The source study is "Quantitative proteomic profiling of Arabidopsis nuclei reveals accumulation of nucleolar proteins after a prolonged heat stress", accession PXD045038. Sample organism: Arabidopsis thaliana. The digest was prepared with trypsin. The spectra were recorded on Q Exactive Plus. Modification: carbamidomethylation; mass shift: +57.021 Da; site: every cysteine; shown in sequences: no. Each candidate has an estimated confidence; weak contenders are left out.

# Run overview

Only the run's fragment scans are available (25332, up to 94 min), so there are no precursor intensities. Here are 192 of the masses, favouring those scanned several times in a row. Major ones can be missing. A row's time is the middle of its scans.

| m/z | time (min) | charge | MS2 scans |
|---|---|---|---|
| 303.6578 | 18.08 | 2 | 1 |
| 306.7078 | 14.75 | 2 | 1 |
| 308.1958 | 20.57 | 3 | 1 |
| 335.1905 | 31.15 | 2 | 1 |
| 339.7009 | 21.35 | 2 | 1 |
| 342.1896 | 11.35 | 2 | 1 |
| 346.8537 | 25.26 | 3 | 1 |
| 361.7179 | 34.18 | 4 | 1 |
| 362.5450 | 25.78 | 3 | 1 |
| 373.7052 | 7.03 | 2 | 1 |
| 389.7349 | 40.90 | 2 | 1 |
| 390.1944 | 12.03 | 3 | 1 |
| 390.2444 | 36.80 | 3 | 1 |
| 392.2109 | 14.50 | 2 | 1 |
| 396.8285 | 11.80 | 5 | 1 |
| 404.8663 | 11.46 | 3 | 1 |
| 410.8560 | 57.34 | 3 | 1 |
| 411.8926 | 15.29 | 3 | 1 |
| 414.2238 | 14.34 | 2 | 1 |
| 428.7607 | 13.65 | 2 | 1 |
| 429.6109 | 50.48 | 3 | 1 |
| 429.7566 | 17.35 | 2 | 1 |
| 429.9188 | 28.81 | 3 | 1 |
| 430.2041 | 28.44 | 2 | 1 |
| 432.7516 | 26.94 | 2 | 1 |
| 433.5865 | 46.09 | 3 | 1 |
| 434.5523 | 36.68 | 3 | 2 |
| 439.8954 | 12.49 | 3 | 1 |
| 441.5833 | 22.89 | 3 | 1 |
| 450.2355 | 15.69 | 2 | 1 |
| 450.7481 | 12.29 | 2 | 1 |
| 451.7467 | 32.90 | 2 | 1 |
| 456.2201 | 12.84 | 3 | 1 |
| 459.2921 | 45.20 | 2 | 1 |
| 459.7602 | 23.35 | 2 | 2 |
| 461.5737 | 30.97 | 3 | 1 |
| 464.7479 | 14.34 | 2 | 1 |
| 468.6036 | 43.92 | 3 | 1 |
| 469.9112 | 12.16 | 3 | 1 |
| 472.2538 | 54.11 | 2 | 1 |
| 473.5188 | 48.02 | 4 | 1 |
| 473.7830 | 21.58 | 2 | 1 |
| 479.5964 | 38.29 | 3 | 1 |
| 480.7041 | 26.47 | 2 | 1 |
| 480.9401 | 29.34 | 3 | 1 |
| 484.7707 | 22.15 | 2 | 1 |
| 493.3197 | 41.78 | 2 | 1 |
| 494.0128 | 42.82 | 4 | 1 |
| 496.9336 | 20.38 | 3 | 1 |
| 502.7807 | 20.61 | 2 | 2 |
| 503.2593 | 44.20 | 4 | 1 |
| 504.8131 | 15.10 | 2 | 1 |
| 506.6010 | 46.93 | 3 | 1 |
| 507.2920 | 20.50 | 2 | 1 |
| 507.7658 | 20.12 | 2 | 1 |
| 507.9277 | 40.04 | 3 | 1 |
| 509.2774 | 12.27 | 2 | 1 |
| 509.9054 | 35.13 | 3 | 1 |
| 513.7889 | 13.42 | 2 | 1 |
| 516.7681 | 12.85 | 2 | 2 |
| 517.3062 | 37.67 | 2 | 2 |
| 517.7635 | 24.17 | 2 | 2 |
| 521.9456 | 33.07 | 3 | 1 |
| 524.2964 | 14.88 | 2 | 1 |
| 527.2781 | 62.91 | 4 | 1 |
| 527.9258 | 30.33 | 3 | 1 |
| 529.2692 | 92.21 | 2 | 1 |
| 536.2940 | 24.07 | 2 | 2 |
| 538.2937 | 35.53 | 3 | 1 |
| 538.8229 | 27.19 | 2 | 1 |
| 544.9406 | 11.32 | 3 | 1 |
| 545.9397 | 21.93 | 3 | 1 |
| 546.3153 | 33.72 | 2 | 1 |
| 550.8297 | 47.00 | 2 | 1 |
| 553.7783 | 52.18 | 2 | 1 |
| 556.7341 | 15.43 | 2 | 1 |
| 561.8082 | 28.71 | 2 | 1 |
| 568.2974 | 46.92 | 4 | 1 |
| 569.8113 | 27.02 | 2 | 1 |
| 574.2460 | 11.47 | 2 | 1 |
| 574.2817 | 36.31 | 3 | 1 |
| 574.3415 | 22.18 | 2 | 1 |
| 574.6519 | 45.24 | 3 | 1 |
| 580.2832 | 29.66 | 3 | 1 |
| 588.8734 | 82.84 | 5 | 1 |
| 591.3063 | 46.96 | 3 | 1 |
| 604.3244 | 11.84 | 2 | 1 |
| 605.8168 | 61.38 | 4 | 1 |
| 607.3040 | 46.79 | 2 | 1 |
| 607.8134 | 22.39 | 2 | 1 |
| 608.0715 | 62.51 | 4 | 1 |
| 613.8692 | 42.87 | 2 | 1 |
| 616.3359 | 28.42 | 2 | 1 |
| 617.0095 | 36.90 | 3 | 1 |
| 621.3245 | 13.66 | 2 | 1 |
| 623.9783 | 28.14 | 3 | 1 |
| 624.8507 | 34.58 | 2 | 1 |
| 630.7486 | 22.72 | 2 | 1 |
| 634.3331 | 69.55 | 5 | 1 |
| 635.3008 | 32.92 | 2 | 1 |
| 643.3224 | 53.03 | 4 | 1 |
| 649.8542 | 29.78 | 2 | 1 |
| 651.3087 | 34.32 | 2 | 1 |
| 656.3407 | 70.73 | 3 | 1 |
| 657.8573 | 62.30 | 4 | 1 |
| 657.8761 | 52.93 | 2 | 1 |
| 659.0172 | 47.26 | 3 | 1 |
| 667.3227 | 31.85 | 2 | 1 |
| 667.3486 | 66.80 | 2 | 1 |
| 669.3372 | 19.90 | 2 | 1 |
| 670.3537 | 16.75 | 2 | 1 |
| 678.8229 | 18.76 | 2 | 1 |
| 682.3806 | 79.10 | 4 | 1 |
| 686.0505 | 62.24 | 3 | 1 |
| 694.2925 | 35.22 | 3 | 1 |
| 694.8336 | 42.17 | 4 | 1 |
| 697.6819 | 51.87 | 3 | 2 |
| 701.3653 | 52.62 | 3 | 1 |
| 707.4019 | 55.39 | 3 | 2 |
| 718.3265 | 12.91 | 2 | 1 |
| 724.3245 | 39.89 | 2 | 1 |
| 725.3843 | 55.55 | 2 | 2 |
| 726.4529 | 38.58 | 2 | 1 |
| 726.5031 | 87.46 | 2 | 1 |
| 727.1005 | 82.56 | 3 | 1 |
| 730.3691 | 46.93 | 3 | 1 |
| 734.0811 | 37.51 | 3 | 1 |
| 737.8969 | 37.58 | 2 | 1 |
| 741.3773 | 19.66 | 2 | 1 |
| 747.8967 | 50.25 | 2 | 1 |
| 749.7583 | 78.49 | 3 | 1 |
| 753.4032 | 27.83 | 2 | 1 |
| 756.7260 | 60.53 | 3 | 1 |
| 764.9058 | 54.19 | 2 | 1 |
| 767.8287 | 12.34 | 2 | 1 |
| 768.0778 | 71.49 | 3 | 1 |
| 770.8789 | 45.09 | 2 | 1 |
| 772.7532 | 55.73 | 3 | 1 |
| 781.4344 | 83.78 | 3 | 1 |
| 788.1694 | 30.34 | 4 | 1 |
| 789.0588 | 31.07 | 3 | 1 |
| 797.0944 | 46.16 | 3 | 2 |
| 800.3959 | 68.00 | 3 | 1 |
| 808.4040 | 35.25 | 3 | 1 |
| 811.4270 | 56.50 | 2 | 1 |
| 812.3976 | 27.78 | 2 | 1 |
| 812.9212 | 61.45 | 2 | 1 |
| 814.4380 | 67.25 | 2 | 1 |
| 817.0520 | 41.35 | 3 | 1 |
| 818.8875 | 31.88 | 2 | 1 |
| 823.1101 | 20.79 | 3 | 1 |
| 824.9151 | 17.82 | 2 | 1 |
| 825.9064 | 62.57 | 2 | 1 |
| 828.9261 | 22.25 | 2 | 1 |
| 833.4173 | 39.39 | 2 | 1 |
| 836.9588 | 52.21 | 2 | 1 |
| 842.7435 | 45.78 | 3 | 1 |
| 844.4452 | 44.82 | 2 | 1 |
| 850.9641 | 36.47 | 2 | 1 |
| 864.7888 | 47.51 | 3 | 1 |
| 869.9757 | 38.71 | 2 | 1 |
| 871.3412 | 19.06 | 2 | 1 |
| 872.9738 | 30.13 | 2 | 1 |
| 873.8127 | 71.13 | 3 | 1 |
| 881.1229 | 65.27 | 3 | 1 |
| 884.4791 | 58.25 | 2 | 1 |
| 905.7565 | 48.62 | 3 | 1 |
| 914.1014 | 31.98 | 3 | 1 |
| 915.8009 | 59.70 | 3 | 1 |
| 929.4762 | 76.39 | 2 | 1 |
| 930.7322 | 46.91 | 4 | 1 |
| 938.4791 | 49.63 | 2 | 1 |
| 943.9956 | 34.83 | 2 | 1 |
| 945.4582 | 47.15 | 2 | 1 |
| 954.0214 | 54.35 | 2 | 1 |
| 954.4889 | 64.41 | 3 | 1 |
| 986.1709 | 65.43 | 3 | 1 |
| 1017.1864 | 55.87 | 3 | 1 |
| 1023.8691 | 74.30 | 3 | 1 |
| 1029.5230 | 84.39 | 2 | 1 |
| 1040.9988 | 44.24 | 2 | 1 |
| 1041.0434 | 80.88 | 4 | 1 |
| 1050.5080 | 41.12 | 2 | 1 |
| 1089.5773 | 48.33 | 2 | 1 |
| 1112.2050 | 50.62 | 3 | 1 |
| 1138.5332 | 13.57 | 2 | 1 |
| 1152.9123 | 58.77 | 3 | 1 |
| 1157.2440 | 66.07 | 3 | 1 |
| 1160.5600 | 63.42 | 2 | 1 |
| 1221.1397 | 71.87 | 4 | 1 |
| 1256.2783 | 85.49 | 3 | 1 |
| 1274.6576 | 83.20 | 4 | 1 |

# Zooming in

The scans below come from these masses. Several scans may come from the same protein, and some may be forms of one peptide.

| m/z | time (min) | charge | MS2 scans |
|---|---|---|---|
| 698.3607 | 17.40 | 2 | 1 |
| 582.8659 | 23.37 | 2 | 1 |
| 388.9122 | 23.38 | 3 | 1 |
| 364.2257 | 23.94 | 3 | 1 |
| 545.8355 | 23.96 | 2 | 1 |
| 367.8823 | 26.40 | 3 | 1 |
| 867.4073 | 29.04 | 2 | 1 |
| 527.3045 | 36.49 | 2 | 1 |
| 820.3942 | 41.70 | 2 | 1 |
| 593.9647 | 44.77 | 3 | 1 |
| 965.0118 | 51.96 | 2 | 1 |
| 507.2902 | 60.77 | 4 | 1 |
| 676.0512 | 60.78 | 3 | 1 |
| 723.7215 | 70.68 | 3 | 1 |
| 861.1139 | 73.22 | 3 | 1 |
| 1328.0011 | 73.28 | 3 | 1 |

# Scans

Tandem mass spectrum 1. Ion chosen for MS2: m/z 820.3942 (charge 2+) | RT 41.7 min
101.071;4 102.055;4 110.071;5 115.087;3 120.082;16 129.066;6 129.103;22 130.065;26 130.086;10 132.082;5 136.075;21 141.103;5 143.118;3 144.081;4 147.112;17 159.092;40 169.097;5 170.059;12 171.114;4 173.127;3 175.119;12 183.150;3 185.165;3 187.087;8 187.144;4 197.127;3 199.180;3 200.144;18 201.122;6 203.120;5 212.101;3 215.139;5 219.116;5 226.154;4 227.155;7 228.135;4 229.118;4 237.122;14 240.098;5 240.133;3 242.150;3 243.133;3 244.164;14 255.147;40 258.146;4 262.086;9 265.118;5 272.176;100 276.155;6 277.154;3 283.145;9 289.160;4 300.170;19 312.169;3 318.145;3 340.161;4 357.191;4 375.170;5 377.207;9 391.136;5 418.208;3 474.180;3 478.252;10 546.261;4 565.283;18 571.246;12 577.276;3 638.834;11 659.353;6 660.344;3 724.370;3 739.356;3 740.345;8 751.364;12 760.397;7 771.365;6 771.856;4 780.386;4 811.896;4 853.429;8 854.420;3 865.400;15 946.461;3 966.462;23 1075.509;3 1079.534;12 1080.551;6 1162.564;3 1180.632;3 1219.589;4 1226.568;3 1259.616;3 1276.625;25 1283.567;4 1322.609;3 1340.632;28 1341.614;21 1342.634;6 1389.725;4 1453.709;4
Proposed sequence: WLGGM[Oxidation]LTNWSTTEK (confident, 99%)
From: Small ribosomal subunit protein uS2c (rps2, P56797)
Peak identities:
y1 147.112
y2 276.155
y3 377.207
y4 478.252
y5 565.283
y6 751.364
y7 865.400
y8 966.462
y9 1079.534
y10 1226.568
y12 1340.632
y13 1453.709
b2 300.170
b3 357.191
b9 1075.509
y1-H2O 129.103
y1-NH3 130.086
y2-H2O 258.146
y11-CH4SO 1219.589
y12-CH4SO 1276.625
y12-H2O 1322.609
a2 272.176
prec-NH3 2+ 811.896
int(LGG) 228.135
int(GGM[Oxidation]) 262.086
int(LGGM[Oxidation]) 375.170
immonium E 102.055
immonium W 159.092

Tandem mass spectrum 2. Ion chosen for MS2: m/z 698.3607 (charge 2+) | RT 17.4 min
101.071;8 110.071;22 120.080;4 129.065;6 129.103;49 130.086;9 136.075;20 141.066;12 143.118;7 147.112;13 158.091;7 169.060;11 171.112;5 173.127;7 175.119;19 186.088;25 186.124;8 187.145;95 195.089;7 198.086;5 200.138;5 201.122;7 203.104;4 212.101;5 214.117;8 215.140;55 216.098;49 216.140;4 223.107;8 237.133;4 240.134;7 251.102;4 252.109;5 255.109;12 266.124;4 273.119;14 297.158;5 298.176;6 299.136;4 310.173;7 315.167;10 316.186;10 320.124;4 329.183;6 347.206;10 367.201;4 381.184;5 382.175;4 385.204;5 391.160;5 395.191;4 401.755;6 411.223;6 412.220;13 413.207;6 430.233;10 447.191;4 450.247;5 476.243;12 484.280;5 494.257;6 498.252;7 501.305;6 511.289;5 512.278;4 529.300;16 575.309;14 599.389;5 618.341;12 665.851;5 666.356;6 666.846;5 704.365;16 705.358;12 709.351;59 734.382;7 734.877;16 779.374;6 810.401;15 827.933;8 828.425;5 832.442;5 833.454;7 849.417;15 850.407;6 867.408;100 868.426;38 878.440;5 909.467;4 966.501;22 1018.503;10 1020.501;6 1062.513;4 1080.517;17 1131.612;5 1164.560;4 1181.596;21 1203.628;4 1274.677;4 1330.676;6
Proposed sequence: TLTNVGTPNSTYK (confident, 99%)
From: Subtilisin-like protease SBT4.12 (SBT4.12, Q8L7D2)
Peak identities:
y1 147.112
y2 310.173
y3 411.223
y4 498.252
y6 709.351
y7 810.401
y8 867.408
y9 966.501
y10 1080.517
y11 1181.596
b2 215.140
b3 316.186
b4 430.233
b5 529.300
y1-H2O 129.103
y1-NH3 130.086
y8-H2O 849.417
y8-NH3 850.407
y10-H2O 1062.513
y11-NH3 1164.560
b3-H2O 298.176
b4-H2O 412.220
b4-NH3 413.207
b5-H2O 511.289
b5-NH3 512.278
a2 187.145
a5 501.305
int(NV-CO) 186.124
int(TN-H2O) 198.086
int(PN) 212.101
int(NV) 214.117
int(TN) 216.098
int(PNS) 299.136
int(TNV) 315.167
int(LTN) 329.183
immonium Y 136.075

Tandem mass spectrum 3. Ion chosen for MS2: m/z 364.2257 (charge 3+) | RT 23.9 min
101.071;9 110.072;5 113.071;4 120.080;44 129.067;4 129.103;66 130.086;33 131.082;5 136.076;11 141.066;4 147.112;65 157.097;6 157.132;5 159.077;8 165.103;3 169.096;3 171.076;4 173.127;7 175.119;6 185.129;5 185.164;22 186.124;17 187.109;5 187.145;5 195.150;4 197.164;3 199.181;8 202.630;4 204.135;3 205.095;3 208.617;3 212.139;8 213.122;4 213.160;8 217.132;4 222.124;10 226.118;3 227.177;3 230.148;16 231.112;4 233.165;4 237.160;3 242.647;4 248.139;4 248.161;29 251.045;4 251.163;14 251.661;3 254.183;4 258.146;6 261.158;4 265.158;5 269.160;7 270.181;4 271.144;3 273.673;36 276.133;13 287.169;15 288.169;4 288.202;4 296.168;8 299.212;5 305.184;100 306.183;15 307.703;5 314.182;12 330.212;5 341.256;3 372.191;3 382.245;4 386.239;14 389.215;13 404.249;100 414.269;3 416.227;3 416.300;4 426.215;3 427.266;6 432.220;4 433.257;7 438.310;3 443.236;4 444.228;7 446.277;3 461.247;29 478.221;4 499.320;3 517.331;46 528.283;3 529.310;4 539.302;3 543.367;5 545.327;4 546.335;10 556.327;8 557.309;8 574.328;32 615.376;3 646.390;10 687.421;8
Proposed sequence: GKQFLIVGTK (confident, 99%)
From: Small ribosomal subunit protein uS2c (rps2, P56797)
Peak identities:
y1 147.112
y2 248.161
y3 305.184
y4 404.249
y4 2+ 202.630
y5 517.331
b2 186.124
b3 314.182
b4 461.247
b5 574.328
b6 687.421
y1-H2O 129.103
y1-NH3 130.086
y2-H2O 230.148
y3-H2O 287.169
y4-H2O 386.239
y5-H2O 499.320
b2-NH3 169.096
b3-H2O 296.168
b4-H2O 443.236
b4-NH3 444.228
b4-H2O 2+ 222.124
b5-H2O 556.327
b5-NH3 557.309
a4 433.257
a5 546.335
int(GT-CO) 131.082
int(GT-H2O) 141.066
int(VG) 157.097
int(GT) 159.077
int(IV-CO) 185.164
int(LI-CO) 199.181
int(IV) 213.160
int(LI) 227.177
int(FL-CO) 233.165
int(QF-CO) 248.139
int(VGT) 258.146
int(FL) 261.158
int(IVG) 270.181
int(QF) 276.133
int(QFL) 389.215
immonium Q 101.071
immonium F 120.080

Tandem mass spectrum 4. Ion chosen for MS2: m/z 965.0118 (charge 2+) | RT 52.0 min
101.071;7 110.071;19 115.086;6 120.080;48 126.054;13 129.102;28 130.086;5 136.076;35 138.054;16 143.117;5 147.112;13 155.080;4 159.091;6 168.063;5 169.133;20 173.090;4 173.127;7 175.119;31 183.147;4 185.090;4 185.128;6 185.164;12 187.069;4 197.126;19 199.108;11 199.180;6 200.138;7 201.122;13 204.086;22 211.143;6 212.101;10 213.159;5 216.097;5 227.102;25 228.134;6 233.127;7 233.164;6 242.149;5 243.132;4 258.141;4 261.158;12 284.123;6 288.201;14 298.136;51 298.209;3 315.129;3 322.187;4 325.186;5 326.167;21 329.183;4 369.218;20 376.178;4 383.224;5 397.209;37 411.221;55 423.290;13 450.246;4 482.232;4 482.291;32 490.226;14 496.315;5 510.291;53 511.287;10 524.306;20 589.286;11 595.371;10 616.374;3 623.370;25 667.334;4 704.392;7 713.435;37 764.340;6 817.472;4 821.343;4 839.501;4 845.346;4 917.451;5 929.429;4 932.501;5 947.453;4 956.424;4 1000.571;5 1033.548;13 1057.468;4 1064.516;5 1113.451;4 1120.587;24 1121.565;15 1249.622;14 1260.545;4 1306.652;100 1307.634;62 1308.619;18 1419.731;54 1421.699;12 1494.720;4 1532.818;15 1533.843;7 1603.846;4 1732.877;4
Proposed sequence: VPEALIGESTDIVTSELR (confident, 99%)
From: Solanesyl diphosphate synthase 3, chloroplastic/mitochondrial (SPS3, Q5HZ00)
Peak identities:
y1 175.119
y2 288.201
y6 704.392
y7 817.472
y8 932.501
y9 1033.548
y10 1120.587
y11 1249.622
y12 1306.652
y13 1419.731
y14 1532.818
y15 1603.846
y16 1732.877
b2 197.126
b3 326.167
b4 397.209
b5 510.291
b6 623.370
a2 169.133
a5 482.291
int(PEA) 298.136
int(ALI) 298.209
int(PEAL) 411.221
int(PEALI) 524.306

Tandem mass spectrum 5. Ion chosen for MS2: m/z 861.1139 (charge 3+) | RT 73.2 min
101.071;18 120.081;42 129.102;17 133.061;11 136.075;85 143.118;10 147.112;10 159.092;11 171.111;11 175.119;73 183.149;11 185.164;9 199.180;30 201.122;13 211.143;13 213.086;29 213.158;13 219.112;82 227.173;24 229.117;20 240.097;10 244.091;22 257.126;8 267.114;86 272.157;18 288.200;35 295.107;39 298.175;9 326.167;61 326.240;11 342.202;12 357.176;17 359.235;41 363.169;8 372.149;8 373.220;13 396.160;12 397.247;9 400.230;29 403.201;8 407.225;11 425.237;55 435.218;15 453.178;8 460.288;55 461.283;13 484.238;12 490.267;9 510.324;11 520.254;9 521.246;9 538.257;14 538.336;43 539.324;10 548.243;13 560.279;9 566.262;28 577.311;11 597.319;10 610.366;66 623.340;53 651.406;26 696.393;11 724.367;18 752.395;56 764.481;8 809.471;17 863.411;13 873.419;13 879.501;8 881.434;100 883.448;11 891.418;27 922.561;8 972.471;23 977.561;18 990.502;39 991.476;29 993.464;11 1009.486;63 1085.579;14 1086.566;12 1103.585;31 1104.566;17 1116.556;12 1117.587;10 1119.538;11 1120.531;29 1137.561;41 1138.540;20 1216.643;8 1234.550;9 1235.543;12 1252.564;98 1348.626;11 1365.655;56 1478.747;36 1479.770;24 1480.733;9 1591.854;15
Proposed sequence: YMTGLPDIVIILDQQEEYTALR (confident, 99%)
From: Small ribosomal subunit protein uS2c (rps2, P56797)
Peak identities:
y1 175.119
y2 288.200
y3 359.235
y4 460.288
y5 623.340
y6 752.395
y7 881.434
y8 1009.486
y9 1137.561
y10 1252.564
y11 1365.655
y12 1478.747
y13 1591.854
b2 295.107
b3 396.160
b4 453.178
b5 566.262
b8 891.418
b9 990.502
b10 1103.585
b11 1216.643
y7-H2O 863.411
y8-H2O 991.476
y9-H2O 1119.538
y9-NH3 1120.531
y9-H2O 2+ 560.279
y10-H2O 1234.550
y10-NH3 1235.543
y11-NH3 1348.626
b5-H2O 548.243
b8-H2O 873.419
b9-H2O 972.471
b10-H2O 1085.579
a2 267.114
int(GL-CO) 143.118
int(GL) 171.111
int(LP-CO) 183.149
int(IV-CO) 185.164
int(II-CO) 199.180
int(DI-CO) 201.122
int(LP) 211.143
int(PD) 213.086
int(IV) 213.158
int(II) 227.173
int(DI) 229.117
int(DQ) 244.091
int(QQ) 257.126
int(TGL) 272.157
int(LPD) 326.167
int(IVI) 326.240
int(ILD) 342.202
int(LDQ) 357.176
int(DQQ) 372.149
int(MTGL) 403.201
int(PDIV) 425.237
int(PDIVII) 651.406
immonium Q 101.071
immonium Y 136.075

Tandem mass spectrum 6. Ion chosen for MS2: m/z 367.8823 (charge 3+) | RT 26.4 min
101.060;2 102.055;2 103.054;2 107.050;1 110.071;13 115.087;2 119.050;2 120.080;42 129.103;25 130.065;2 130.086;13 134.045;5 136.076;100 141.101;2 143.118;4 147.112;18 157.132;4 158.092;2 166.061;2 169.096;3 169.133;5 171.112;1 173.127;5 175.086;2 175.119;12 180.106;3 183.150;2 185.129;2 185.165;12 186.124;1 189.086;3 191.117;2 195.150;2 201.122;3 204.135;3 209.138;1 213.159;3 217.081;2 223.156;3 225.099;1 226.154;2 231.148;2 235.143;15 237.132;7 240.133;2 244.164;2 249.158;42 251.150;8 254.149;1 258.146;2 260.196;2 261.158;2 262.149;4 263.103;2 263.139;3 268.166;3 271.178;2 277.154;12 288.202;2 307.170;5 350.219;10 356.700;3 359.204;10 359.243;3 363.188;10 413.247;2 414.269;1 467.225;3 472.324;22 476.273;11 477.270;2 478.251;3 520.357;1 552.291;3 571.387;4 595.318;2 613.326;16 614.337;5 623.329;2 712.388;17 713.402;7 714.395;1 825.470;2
Proposed sequence: LYIVHLSEK (confident, 99%)
From: Pre-mRNA cleavage factor Im 25 kDa subunit 2 (CFIS2, Q8GXS3)
Peak identities:
y1 147.112
y3 363.188
y4 476.273
y5 613.326
y5 2+ 307.170
y6 712.388
y6 2+ 356.700
y7 825.470
y7 2+ 413.247
b2 277.154
y1-H2O 129.103
y1-NH3 130.086
y2-H2O 258.146
y5-H2O 595.318
a2 249.158
int(LS-CO) 173.127
int(IV-CO) 185.165
int(SE-CO) 189.086
int(LS) 201.122
int(VH-CO) 209.138
int(IV) 213.159
int(SE) 217.081
int(HL-CO) 223.156
int(VH) 237.132
int(HL) 251.150
int(IVH) 350.219
int(HLSE) 467.225
immonium E 102.055
immonium H 110.071
immonium Y 136.076

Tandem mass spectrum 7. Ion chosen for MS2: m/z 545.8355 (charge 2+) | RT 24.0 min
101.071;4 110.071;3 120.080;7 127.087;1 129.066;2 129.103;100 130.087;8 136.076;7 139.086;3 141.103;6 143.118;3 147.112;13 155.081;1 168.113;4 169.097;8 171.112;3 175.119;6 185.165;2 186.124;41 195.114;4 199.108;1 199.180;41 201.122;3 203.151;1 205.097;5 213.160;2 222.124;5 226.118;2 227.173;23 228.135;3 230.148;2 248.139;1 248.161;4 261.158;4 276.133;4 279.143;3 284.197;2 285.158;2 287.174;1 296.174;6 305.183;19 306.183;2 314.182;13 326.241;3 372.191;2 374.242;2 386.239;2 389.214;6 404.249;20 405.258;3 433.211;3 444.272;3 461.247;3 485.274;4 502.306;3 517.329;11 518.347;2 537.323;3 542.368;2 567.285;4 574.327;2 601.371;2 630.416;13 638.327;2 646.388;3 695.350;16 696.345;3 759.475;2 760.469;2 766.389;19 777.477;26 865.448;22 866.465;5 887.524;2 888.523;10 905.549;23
The same neutral mass as scan 3, at another charge and at about the same time. The peaks in common include scan 3's b3, b4, b5, y1, y2, y3, y4 and y5.
Proposed sequence: GKQFLIVGTK (confident, 99%)
From: Small ribosomal subunit protein uS2c (rps2, P56797)
Peak identities:
y1 147.112
y2 248.161
y3 305.183
y4 404.249
y5 517.329
y6 630.416
y7 777.477
y8 905.549
b2 186.124
b3 314.182
b4 461.247
b5 574.327
y1-H2O 129.103
y1-NH3 130.087
y2-H2O 230.148
y3-H2O 287.174
y4-H2O 386.239
y7-H2O 759.475
y7-NH3 760.469
y8-H2O 887.524
y8-NH3 888.523
y8-H2O 2+ 444.272
b2-H2O 168.113
b2-NH3 169.097
b3-H2O 296.174
prec-NH3 2+ 537.323
int(IV-CO) 185.165
int(IV) 213.160
int(QF-CO) 248.139
int(FL) 261.158
int(QF) 276.133
int(FLI) 374.242
int(QFL) 389.214
immonium Q 101.071
immonium F 120.080
Another precursor seems to contribute: LIVAGASAYAR, charge 2, m/z 546.32; its peaks: y1 175.119, b2 227.173, b3 326.241, y5 567.285, y6 638.327, y9 865.448

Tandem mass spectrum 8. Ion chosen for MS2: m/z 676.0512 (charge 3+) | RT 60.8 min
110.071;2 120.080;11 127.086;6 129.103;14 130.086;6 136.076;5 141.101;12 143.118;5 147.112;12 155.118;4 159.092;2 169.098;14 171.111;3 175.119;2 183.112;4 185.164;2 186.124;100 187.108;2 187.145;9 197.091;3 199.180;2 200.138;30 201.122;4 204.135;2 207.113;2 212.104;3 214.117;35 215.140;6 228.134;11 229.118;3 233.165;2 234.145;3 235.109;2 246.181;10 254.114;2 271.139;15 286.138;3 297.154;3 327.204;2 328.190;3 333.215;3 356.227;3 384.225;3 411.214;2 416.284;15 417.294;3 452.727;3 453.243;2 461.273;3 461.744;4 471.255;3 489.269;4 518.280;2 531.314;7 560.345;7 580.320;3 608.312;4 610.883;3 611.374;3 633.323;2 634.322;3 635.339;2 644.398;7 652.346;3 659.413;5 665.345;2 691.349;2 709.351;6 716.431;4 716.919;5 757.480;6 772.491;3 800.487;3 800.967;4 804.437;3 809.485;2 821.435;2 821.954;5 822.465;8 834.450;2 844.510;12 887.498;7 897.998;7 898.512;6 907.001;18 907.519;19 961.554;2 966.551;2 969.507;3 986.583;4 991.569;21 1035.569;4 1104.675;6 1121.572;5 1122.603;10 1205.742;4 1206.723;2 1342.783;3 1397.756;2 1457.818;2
Proposed sequence: NVGIGKDHTIFSLIDGLVK (confident, 99%)
From: Large ribosomal subunit protein bL27c (RPL27, Q9FLN4)
Peak identities:
y1 147.112
y2 246.181
y4 416.284
y5 531.314
y6 644.398
y7 757.480
y8 844.510
y9 991.569
y10 1104.675
y12 1342.783
y13 1457.818
y15 2+ 821.954
y17 2+ 907.001
b2 214.117
b3 271.139
b4 384.225
b8 821.435
b8 2+ 411.214
b9 2+ 461.744
b10 1035.569
b10 2+ 518.280
b12 2+ 635.339
b16 2+ 834.450
y1-H2O 129.103
y1-NH3 130.086
y17-H2O 2+ 897.998
y17-NH3 2+ 898.512
b2-NH3 197.091
b3-NH3 254.114
b9-H2O 2+ 452.727
a2 186.124
a4 356.227
int(GI-CO) 143.118
int(GI) 171.111
int(SL-H2O) 183.112
int(TI-CO) 187.145
int(SL) 201.122
int(FS-CO) 207.113
int(TI) 215.140
int(GIG) 228.134
int(ID) 229.118
int(FS) 235.109
int(IDG) 286.138
int(VGIG) 327.204
int(IFSL) 461.273
immonium H 110.071
immonium F 120.080

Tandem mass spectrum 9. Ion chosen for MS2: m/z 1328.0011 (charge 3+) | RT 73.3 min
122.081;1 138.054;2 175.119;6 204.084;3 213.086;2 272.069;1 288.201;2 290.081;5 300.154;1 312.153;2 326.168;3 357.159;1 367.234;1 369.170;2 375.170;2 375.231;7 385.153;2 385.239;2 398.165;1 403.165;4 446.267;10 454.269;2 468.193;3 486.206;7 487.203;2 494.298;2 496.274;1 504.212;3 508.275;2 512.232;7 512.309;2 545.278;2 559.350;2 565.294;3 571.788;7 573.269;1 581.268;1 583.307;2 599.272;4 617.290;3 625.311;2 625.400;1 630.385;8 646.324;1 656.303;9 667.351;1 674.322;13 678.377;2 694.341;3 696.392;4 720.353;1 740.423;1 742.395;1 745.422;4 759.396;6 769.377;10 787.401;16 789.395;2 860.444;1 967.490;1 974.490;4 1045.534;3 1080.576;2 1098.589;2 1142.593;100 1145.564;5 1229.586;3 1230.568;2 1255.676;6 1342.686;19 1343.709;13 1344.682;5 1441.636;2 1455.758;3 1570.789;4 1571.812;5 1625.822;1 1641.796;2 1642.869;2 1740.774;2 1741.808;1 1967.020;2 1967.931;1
Proposed sequence: ECITLGIPTISLIDTNCNPDLADISIPANDDAIASIR (confident, 99%)
From: Small ribosomal subunit protein uS2c (rps2, P56797)
Peak identities:
y1 175.119
y2 288.201
y3 375.231
y4 446.267
y5 559.350
y6 630.385
y7 745.422
y8 860.444
y9 974.490
y10 1045.534
y11 1142.593
y11 2+ 571.788
y12 1255.676
y13 1342.686
y14 1455.758
y15 1570.789
y19 1967.020
b2 290.081
b3 403.165
b4 504.212
b5 617.290
b6 674.322
b7 787.401
b10 1098.589
b2-H2O 272.069
b3-H2O 385.153
b4-H2O 486.206
b6-H2O 656.303
b7-H2O 769.377
b9-H2O 967.490
b10-H2O 1080.576
a3 375.170
a6 646.324
int(PD) 213.086
int(DLA) 300.154
int(PAND) 398.165
int(PDLAD) 512.232
int(PTISL) 512.309

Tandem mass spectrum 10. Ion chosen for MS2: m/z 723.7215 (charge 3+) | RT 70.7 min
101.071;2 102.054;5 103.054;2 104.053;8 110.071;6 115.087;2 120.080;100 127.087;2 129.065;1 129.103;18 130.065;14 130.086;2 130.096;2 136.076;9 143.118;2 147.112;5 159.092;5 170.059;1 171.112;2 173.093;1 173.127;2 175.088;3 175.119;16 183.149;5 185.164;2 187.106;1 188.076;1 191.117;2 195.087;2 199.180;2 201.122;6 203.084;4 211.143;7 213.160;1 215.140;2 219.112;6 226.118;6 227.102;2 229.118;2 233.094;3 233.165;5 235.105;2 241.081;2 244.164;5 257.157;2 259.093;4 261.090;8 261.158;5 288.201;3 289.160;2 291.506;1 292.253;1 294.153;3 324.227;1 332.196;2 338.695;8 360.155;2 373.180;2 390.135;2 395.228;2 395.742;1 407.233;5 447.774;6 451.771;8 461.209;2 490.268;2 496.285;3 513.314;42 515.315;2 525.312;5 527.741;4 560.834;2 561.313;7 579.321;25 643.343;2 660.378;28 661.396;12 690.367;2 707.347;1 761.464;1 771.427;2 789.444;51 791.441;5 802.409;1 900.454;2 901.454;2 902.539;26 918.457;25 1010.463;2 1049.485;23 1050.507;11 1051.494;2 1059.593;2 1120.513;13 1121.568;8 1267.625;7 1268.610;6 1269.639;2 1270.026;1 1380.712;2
Proposed sequence: HGVITAPILFAMEEFPQLR (confident, 99%)
From: Solanesyl diphosphate synthase 3, chloroplastic/mitochondrial (SPS3, Q5HZ00)
Peak identities:
y1 175.119
y2 288.201
y4 513.314
y4 2+ 257.157
y5 660.378
y7 918.457
y8 1049.485
y10 1267.625
b2 195.087
b3 294.153
b4 407.233
b6 579.321
b7 2+ 338.695
b8 789.444
b8 2+ 395.228
b9 902.539
b9 2+ 451.771
b10 2+ 525.312
b11 2+ 560.834
b13 1380.712
y4-NH3 496.285
y5-NH3 643.343
y6-H2O 771.427
y7-H2O 900.454
y7-NH3 901.454
b5-H2O 490.268
b6-H2O 561.313
a8 761.464
int(TA) 173.093
int(AM-CO) 175.088
int(PI-CO) 183.149
int(VI-CO) 185.164
int(FA-CO) 191.117
int(AM) 203.084
int(PI) 211.143
int(VI) 213.160
int(IT) 215.140
int(FA) 219.112
int(PQ) 226.118
int(ME-CO) 233.094
int(LF-CO) 233.165
int(EE-H2O) 241.081
int(EE) 259.093
int(ME) 261.090
int(LF) 261.158
int(PIL) 324.227
int(LFA) 332.196
immonium Q 101.071
immonium E 102.054
immonium M 104.053
immonium H 110.071
immonium F 120.080

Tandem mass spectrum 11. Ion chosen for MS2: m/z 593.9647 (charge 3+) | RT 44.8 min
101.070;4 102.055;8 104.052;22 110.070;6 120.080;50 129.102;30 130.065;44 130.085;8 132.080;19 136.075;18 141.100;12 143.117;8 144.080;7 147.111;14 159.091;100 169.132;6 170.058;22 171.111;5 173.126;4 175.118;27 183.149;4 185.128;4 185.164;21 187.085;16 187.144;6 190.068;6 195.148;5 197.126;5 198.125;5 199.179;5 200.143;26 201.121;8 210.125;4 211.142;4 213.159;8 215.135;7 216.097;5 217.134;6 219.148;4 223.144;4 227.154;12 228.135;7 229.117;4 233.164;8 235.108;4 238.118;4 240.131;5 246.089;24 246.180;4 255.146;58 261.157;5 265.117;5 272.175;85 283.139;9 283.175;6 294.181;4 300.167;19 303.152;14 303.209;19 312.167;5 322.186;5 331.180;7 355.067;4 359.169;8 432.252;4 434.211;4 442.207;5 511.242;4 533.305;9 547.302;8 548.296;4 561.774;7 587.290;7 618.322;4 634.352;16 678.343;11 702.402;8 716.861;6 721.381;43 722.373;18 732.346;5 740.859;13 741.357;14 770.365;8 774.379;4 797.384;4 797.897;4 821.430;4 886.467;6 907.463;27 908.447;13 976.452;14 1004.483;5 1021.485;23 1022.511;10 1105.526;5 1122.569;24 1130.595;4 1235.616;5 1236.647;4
Proposed sequence: WLGGMLTNWSTTEKR (confident, 99%)
From: Small ribosomal subunit protein uS2c (rps2, P56797)
Peak identities:
y1 175.118
y2 303.209
y3 432.252
y4 533.305
y5 634.352
y6 721.381
y7 907.463
y9 1122.569
y9 2+ 561.774
y10 1235.616
y10 2+ 618.322
y13 2+ 740.859
b2 300.167
y8-NH3 1004.483
y9-NH3 1105.526
y13-NH3 2+ 732.346
a2 272.175
int(LGG) 228.135
int(GGM) 246.089
immonium E 102.055
immonium M 104.052
immonium W 159.091
y13 2+ 13C 741.357

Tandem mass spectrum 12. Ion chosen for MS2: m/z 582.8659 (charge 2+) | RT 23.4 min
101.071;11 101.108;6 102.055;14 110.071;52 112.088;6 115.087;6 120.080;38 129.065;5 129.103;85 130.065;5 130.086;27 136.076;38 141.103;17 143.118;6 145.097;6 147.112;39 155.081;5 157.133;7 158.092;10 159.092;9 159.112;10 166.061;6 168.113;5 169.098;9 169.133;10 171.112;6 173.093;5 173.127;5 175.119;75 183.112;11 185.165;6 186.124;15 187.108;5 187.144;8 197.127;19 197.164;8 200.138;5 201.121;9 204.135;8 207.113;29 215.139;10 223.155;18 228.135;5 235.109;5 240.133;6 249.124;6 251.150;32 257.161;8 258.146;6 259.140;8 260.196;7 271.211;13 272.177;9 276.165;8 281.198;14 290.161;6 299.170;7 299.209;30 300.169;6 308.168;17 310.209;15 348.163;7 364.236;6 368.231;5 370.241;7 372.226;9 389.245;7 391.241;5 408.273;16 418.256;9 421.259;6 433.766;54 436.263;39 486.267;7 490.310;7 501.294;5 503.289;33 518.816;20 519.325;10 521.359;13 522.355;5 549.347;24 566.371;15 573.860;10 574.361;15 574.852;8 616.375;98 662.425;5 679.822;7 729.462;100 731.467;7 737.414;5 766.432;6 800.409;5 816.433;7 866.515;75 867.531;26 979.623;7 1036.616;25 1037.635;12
Proposed sequence: KGIHIINLTR (confident, 99%)
From: Small ribosomal subunit protein uS2c (rps2, P56797)
Peak identities:
y1 175.119
y2 276.165
y3 389.245
y4 503.289
y5 616.375
y6 729.462
y7 866.515
y7 2+ 433.766
y8 979.623
y8 2+ 490.310
y9 1036.616
y9 2+ 518.816
b2 186.124
b3 299.209
b4 436.263
b5 549.347
b6 662.425
y1-NH3 158.092
y2-NH3 259.140
y3-NH3 372.226
y4-NH3 486.267
b2-H2O 168.113
b2-NH3 169.098
b3-H2O 281.198
b4-H2O 418.256
a1 101.108
a3 271.211
a4 408.273
prec-H2O 2+ 573.860
prec-NH3 2+ 574.361
int(GI-CO) 143.118
int(GI) 171.112
int(LT-CO) 187.144
int(LT-H2O) 197.127
int(IN-CO) 200.138
int(LT) 215.139
int(IH-CO) 223.155
int(IN) 228.135
int(IH) 251.150
int(GIH) 308.168
int(IHI) 364.236
immonium H 110.071
immonium R-NH3 112.088

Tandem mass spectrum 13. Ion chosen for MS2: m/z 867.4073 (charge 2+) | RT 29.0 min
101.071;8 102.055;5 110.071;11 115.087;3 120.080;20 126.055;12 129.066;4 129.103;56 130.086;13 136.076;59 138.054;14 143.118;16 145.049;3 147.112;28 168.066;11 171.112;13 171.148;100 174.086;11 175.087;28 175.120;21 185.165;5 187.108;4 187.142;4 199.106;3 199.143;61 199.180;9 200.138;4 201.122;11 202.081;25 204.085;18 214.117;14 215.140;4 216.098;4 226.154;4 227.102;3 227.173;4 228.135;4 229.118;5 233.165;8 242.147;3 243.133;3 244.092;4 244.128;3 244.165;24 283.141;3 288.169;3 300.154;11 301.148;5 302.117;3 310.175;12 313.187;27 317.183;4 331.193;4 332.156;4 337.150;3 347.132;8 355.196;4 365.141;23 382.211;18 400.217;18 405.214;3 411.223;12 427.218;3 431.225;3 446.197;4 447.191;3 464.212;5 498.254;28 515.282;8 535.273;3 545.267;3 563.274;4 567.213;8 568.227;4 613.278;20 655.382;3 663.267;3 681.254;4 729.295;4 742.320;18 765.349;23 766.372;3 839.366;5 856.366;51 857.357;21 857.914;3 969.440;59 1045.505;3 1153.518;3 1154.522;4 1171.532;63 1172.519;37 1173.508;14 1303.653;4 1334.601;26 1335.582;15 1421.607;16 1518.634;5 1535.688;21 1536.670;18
Proposed sequence: none found

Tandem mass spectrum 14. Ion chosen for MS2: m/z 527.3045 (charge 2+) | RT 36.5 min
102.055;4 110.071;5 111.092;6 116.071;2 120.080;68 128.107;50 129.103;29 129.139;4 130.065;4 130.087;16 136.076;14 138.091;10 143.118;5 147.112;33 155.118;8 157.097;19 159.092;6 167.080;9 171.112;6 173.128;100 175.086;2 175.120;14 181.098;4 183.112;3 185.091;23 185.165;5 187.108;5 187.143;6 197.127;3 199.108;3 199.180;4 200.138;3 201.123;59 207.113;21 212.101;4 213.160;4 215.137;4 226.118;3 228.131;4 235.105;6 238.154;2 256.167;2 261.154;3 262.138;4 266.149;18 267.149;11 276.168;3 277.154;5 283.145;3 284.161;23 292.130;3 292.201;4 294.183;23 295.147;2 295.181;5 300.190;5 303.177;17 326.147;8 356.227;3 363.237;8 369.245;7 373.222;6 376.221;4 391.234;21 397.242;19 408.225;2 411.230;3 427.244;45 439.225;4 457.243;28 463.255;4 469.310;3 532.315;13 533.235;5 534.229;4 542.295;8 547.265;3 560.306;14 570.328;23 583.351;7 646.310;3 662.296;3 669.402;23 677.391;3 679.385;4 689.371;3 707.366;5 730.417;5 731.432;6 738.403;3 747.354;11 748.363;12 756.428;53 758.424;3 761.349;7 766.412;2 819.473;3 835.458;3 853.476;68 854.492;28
Proposed sequence: VTPSVLYFK (confident, 99%)
From: Subtilisin-like protease SBT4.12 (SBT4.12, Q8L7D2)
Peak identities:
y1 147.112
y2 294.183
y3 457.243
y4 570.328
y5 669.402
y6 756.428
y7 853.476
y7 2+ 427.244
b2 201.123
y1-H2O 129.103
y1-NH3 130.087
y2-H2O 276.168
y2-NH3 277.154
y7-H2O 835.458
b2-H2O 183.112
a2 173.128
int(PS-CO) 157.097
int(PS-H2O) 167.080
int(TP-CO) 171.112
int(TP-H2O) 181.098
int(PS) 185.091
int(VL-CO) 185.165
int(SV) 187.108
int(TP) 199.108
int(VL) 213.160
int(PSV-H2O) 266.149
int(PSV) 284.161
int(SVL) 300.190
int(VLY) 376.221
int(PSVL) 397.242
int(SVLY) 463.255
int(PSVLY) 560.306
immonium F 120.080
immonium Y 136.076
Another precursor seems to contribute: KGVAINFVTLDDQR, charge 3, m/z 525.96; its peaks: y1 175.120, y2 303.177, b4 356.227, b5 469.310, b6 583.351, y5 646.310

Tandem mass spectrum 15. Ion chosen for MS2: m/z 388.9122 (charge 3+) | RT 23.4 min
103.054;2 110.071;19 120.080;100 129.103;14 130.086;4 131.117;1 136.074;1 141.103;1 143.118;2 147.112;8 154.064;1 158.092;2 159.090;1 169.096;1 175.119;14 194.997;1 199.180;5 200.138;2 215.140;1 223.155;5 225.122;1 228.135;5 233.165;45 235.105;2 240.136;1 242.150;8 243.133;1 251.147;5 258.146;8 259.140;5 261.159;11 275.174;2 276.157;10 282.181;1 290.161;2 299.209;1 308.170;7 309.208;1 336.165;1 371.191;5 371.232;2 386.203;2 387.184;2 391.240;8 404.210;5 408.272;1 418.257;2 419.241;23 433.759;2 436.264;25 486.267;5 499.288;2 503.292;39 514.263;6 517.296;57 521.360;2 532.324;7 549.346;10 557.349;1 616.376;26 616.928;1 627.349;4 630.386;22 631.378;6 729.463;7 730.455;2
Same neutral mass as scan 12, in a different charge state and at about the same time. Shared peaks include that scan's b3, b4, b5, y1, y4, y5, y6 and y7 2+.
Proposed sequence: KGIHIINLTR (confident, 99%)
From: Small ribosomal subunit protein uS2c (rps2, P56797)
Peak identities:
y1 175.119
y4 503.292
y5 616.376
y6 729.463
y7 2+ 433.759
b3 299.209
b4 436.264
b5 549.346
b5 2+ 275.174
y1-NH3 158.092
y2-NH3 259.140
y4-NH3 486.267
b2-NH3 169.096
b3-NH3 282.181
b3-H2O 2+ 141.103
b4-H2O 418.257
b4-NH3 419.241
b5-NH3 532.324
a4 408.272
int(GIH) 308.170
immonium H 110.071

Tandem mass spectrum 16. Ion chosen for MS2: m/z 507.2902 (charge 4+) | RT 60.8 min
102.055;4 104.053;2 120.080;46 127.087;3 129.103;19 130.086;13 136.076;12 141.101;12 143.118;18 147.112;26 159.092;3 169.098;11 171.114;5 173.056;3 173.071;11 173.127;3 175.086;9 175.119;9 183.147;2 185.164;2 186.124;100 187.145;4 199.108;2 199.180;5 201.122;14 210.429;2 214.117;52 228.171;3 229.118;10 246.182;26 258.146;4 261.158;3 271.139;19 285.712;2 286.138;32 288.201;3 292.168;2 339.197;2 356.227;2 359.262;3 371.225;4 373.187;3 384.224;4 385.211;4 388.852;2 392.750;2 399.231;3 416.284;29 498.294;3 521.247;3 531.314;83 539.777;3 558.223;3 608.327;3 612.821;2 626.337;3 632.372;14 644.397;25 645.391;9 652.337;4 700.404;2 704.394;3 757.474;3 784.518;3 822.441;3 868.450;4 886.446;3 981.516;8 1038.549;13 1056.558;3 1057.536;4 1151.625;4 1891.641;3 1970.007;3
The same neutral mass as scan 8, in a different charge state and at about the same time. The peaks in common include that scan's b3, b4, y1, y2, y4, y5, y6 and y7.
Proposed sequence: NVGIGKDHTIFSLIDGLVK (confident, 99%)
From: Large ribosomal subunit protein bL27c (RPL27, Q9FLN4)
Peak identities:
y1 147.112
y2 246.182
y3 359.262
y4 416.284
y5 531.314
y6 644.397
y7 757.474
b2 214.117
b3 271.139
b4 384.224
y1-H2O 129.103
y1-NH3 130.086
y2-H2O 228.171
b12-H2O 2+ 626.337
a2 186.124
a4 356.227
int(GI-CO) 143.118
int(GI) 171.114
int(DG) 173.056
int(SL-CO) 173.127
int(SL) 201.122
int(ID) 229.118
int(IF) 261.158
int(IDG) 286.138
immonium F 120.080

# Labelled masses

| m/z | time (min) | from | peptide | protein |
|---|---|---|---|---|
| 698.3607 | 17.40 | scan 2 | TLTNVGTPNSTYK | SBT4.12 |
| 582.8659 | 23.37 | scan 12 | KGIHIINLTR | rps2 |
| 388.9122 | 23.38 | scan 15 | KGIHIINLTR | rps2 |
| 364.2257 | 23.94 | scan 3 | GKQFLIVGTK | rps2 |
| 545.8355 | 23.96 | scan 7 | GKQFLIVGTK | rps2 |
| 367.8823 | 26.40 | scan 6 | LYIVHLSEK | CFIS2 |
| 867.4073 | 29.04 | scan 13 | not assigned | - |
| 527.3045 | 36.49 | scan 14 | VTPSVLYFK | SBT4.12 |
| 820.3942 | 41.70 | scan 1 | WLGGM[Oxidation]LTNWSTTEK | rps2 |
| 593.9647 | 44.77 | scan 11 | WLGGMLTNWSTTEKR | rps2 |
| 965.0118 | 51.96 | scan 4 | VPEALIGESTDIVTSELR | SPS3 |
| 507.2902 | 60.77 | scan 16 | NVGIGKDHTIFSLIDGLVK | RPL27 |
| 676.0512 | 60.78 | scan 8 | NVGIGKDHTIFSLIDGLVK | RPL27 |
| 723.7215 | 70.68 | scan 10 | HGVITAPILFAMEEFPQLR | SPS3 |
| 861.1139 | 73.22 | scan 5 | YMTGLPDIVIILDQQEEYTALR | rps2 |
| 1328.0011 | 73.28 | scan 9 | ECITLGIPTISLIDTNCNPDLADISIPANDDAIASIR | rps2 |

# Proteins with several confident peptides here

- Scans 1, 3, 5, 7, 9, 11, 12 and 15: 6 peptides of Small ribosomal subunit protein uS2c (rps2, P56797). These scans cover residues 40-49, 68-77, 100-114 and 157-215 of its 236 residues.
- Scans 2 and 14: 2 peptides of Subtilisin-like protease SBT4.12 (SBT4.12, Q8L7D2). These scans cover residues 651-663 and 678-686 of its 736 residues.
- Scans 4 and 10: 2 peptides of Solanesyl diphosphate synthase 3, chloroplastic/mitochondrial (SPS3, Q5HZ00). These scans cover residues 143-160 and 330-348 of its 422 residues.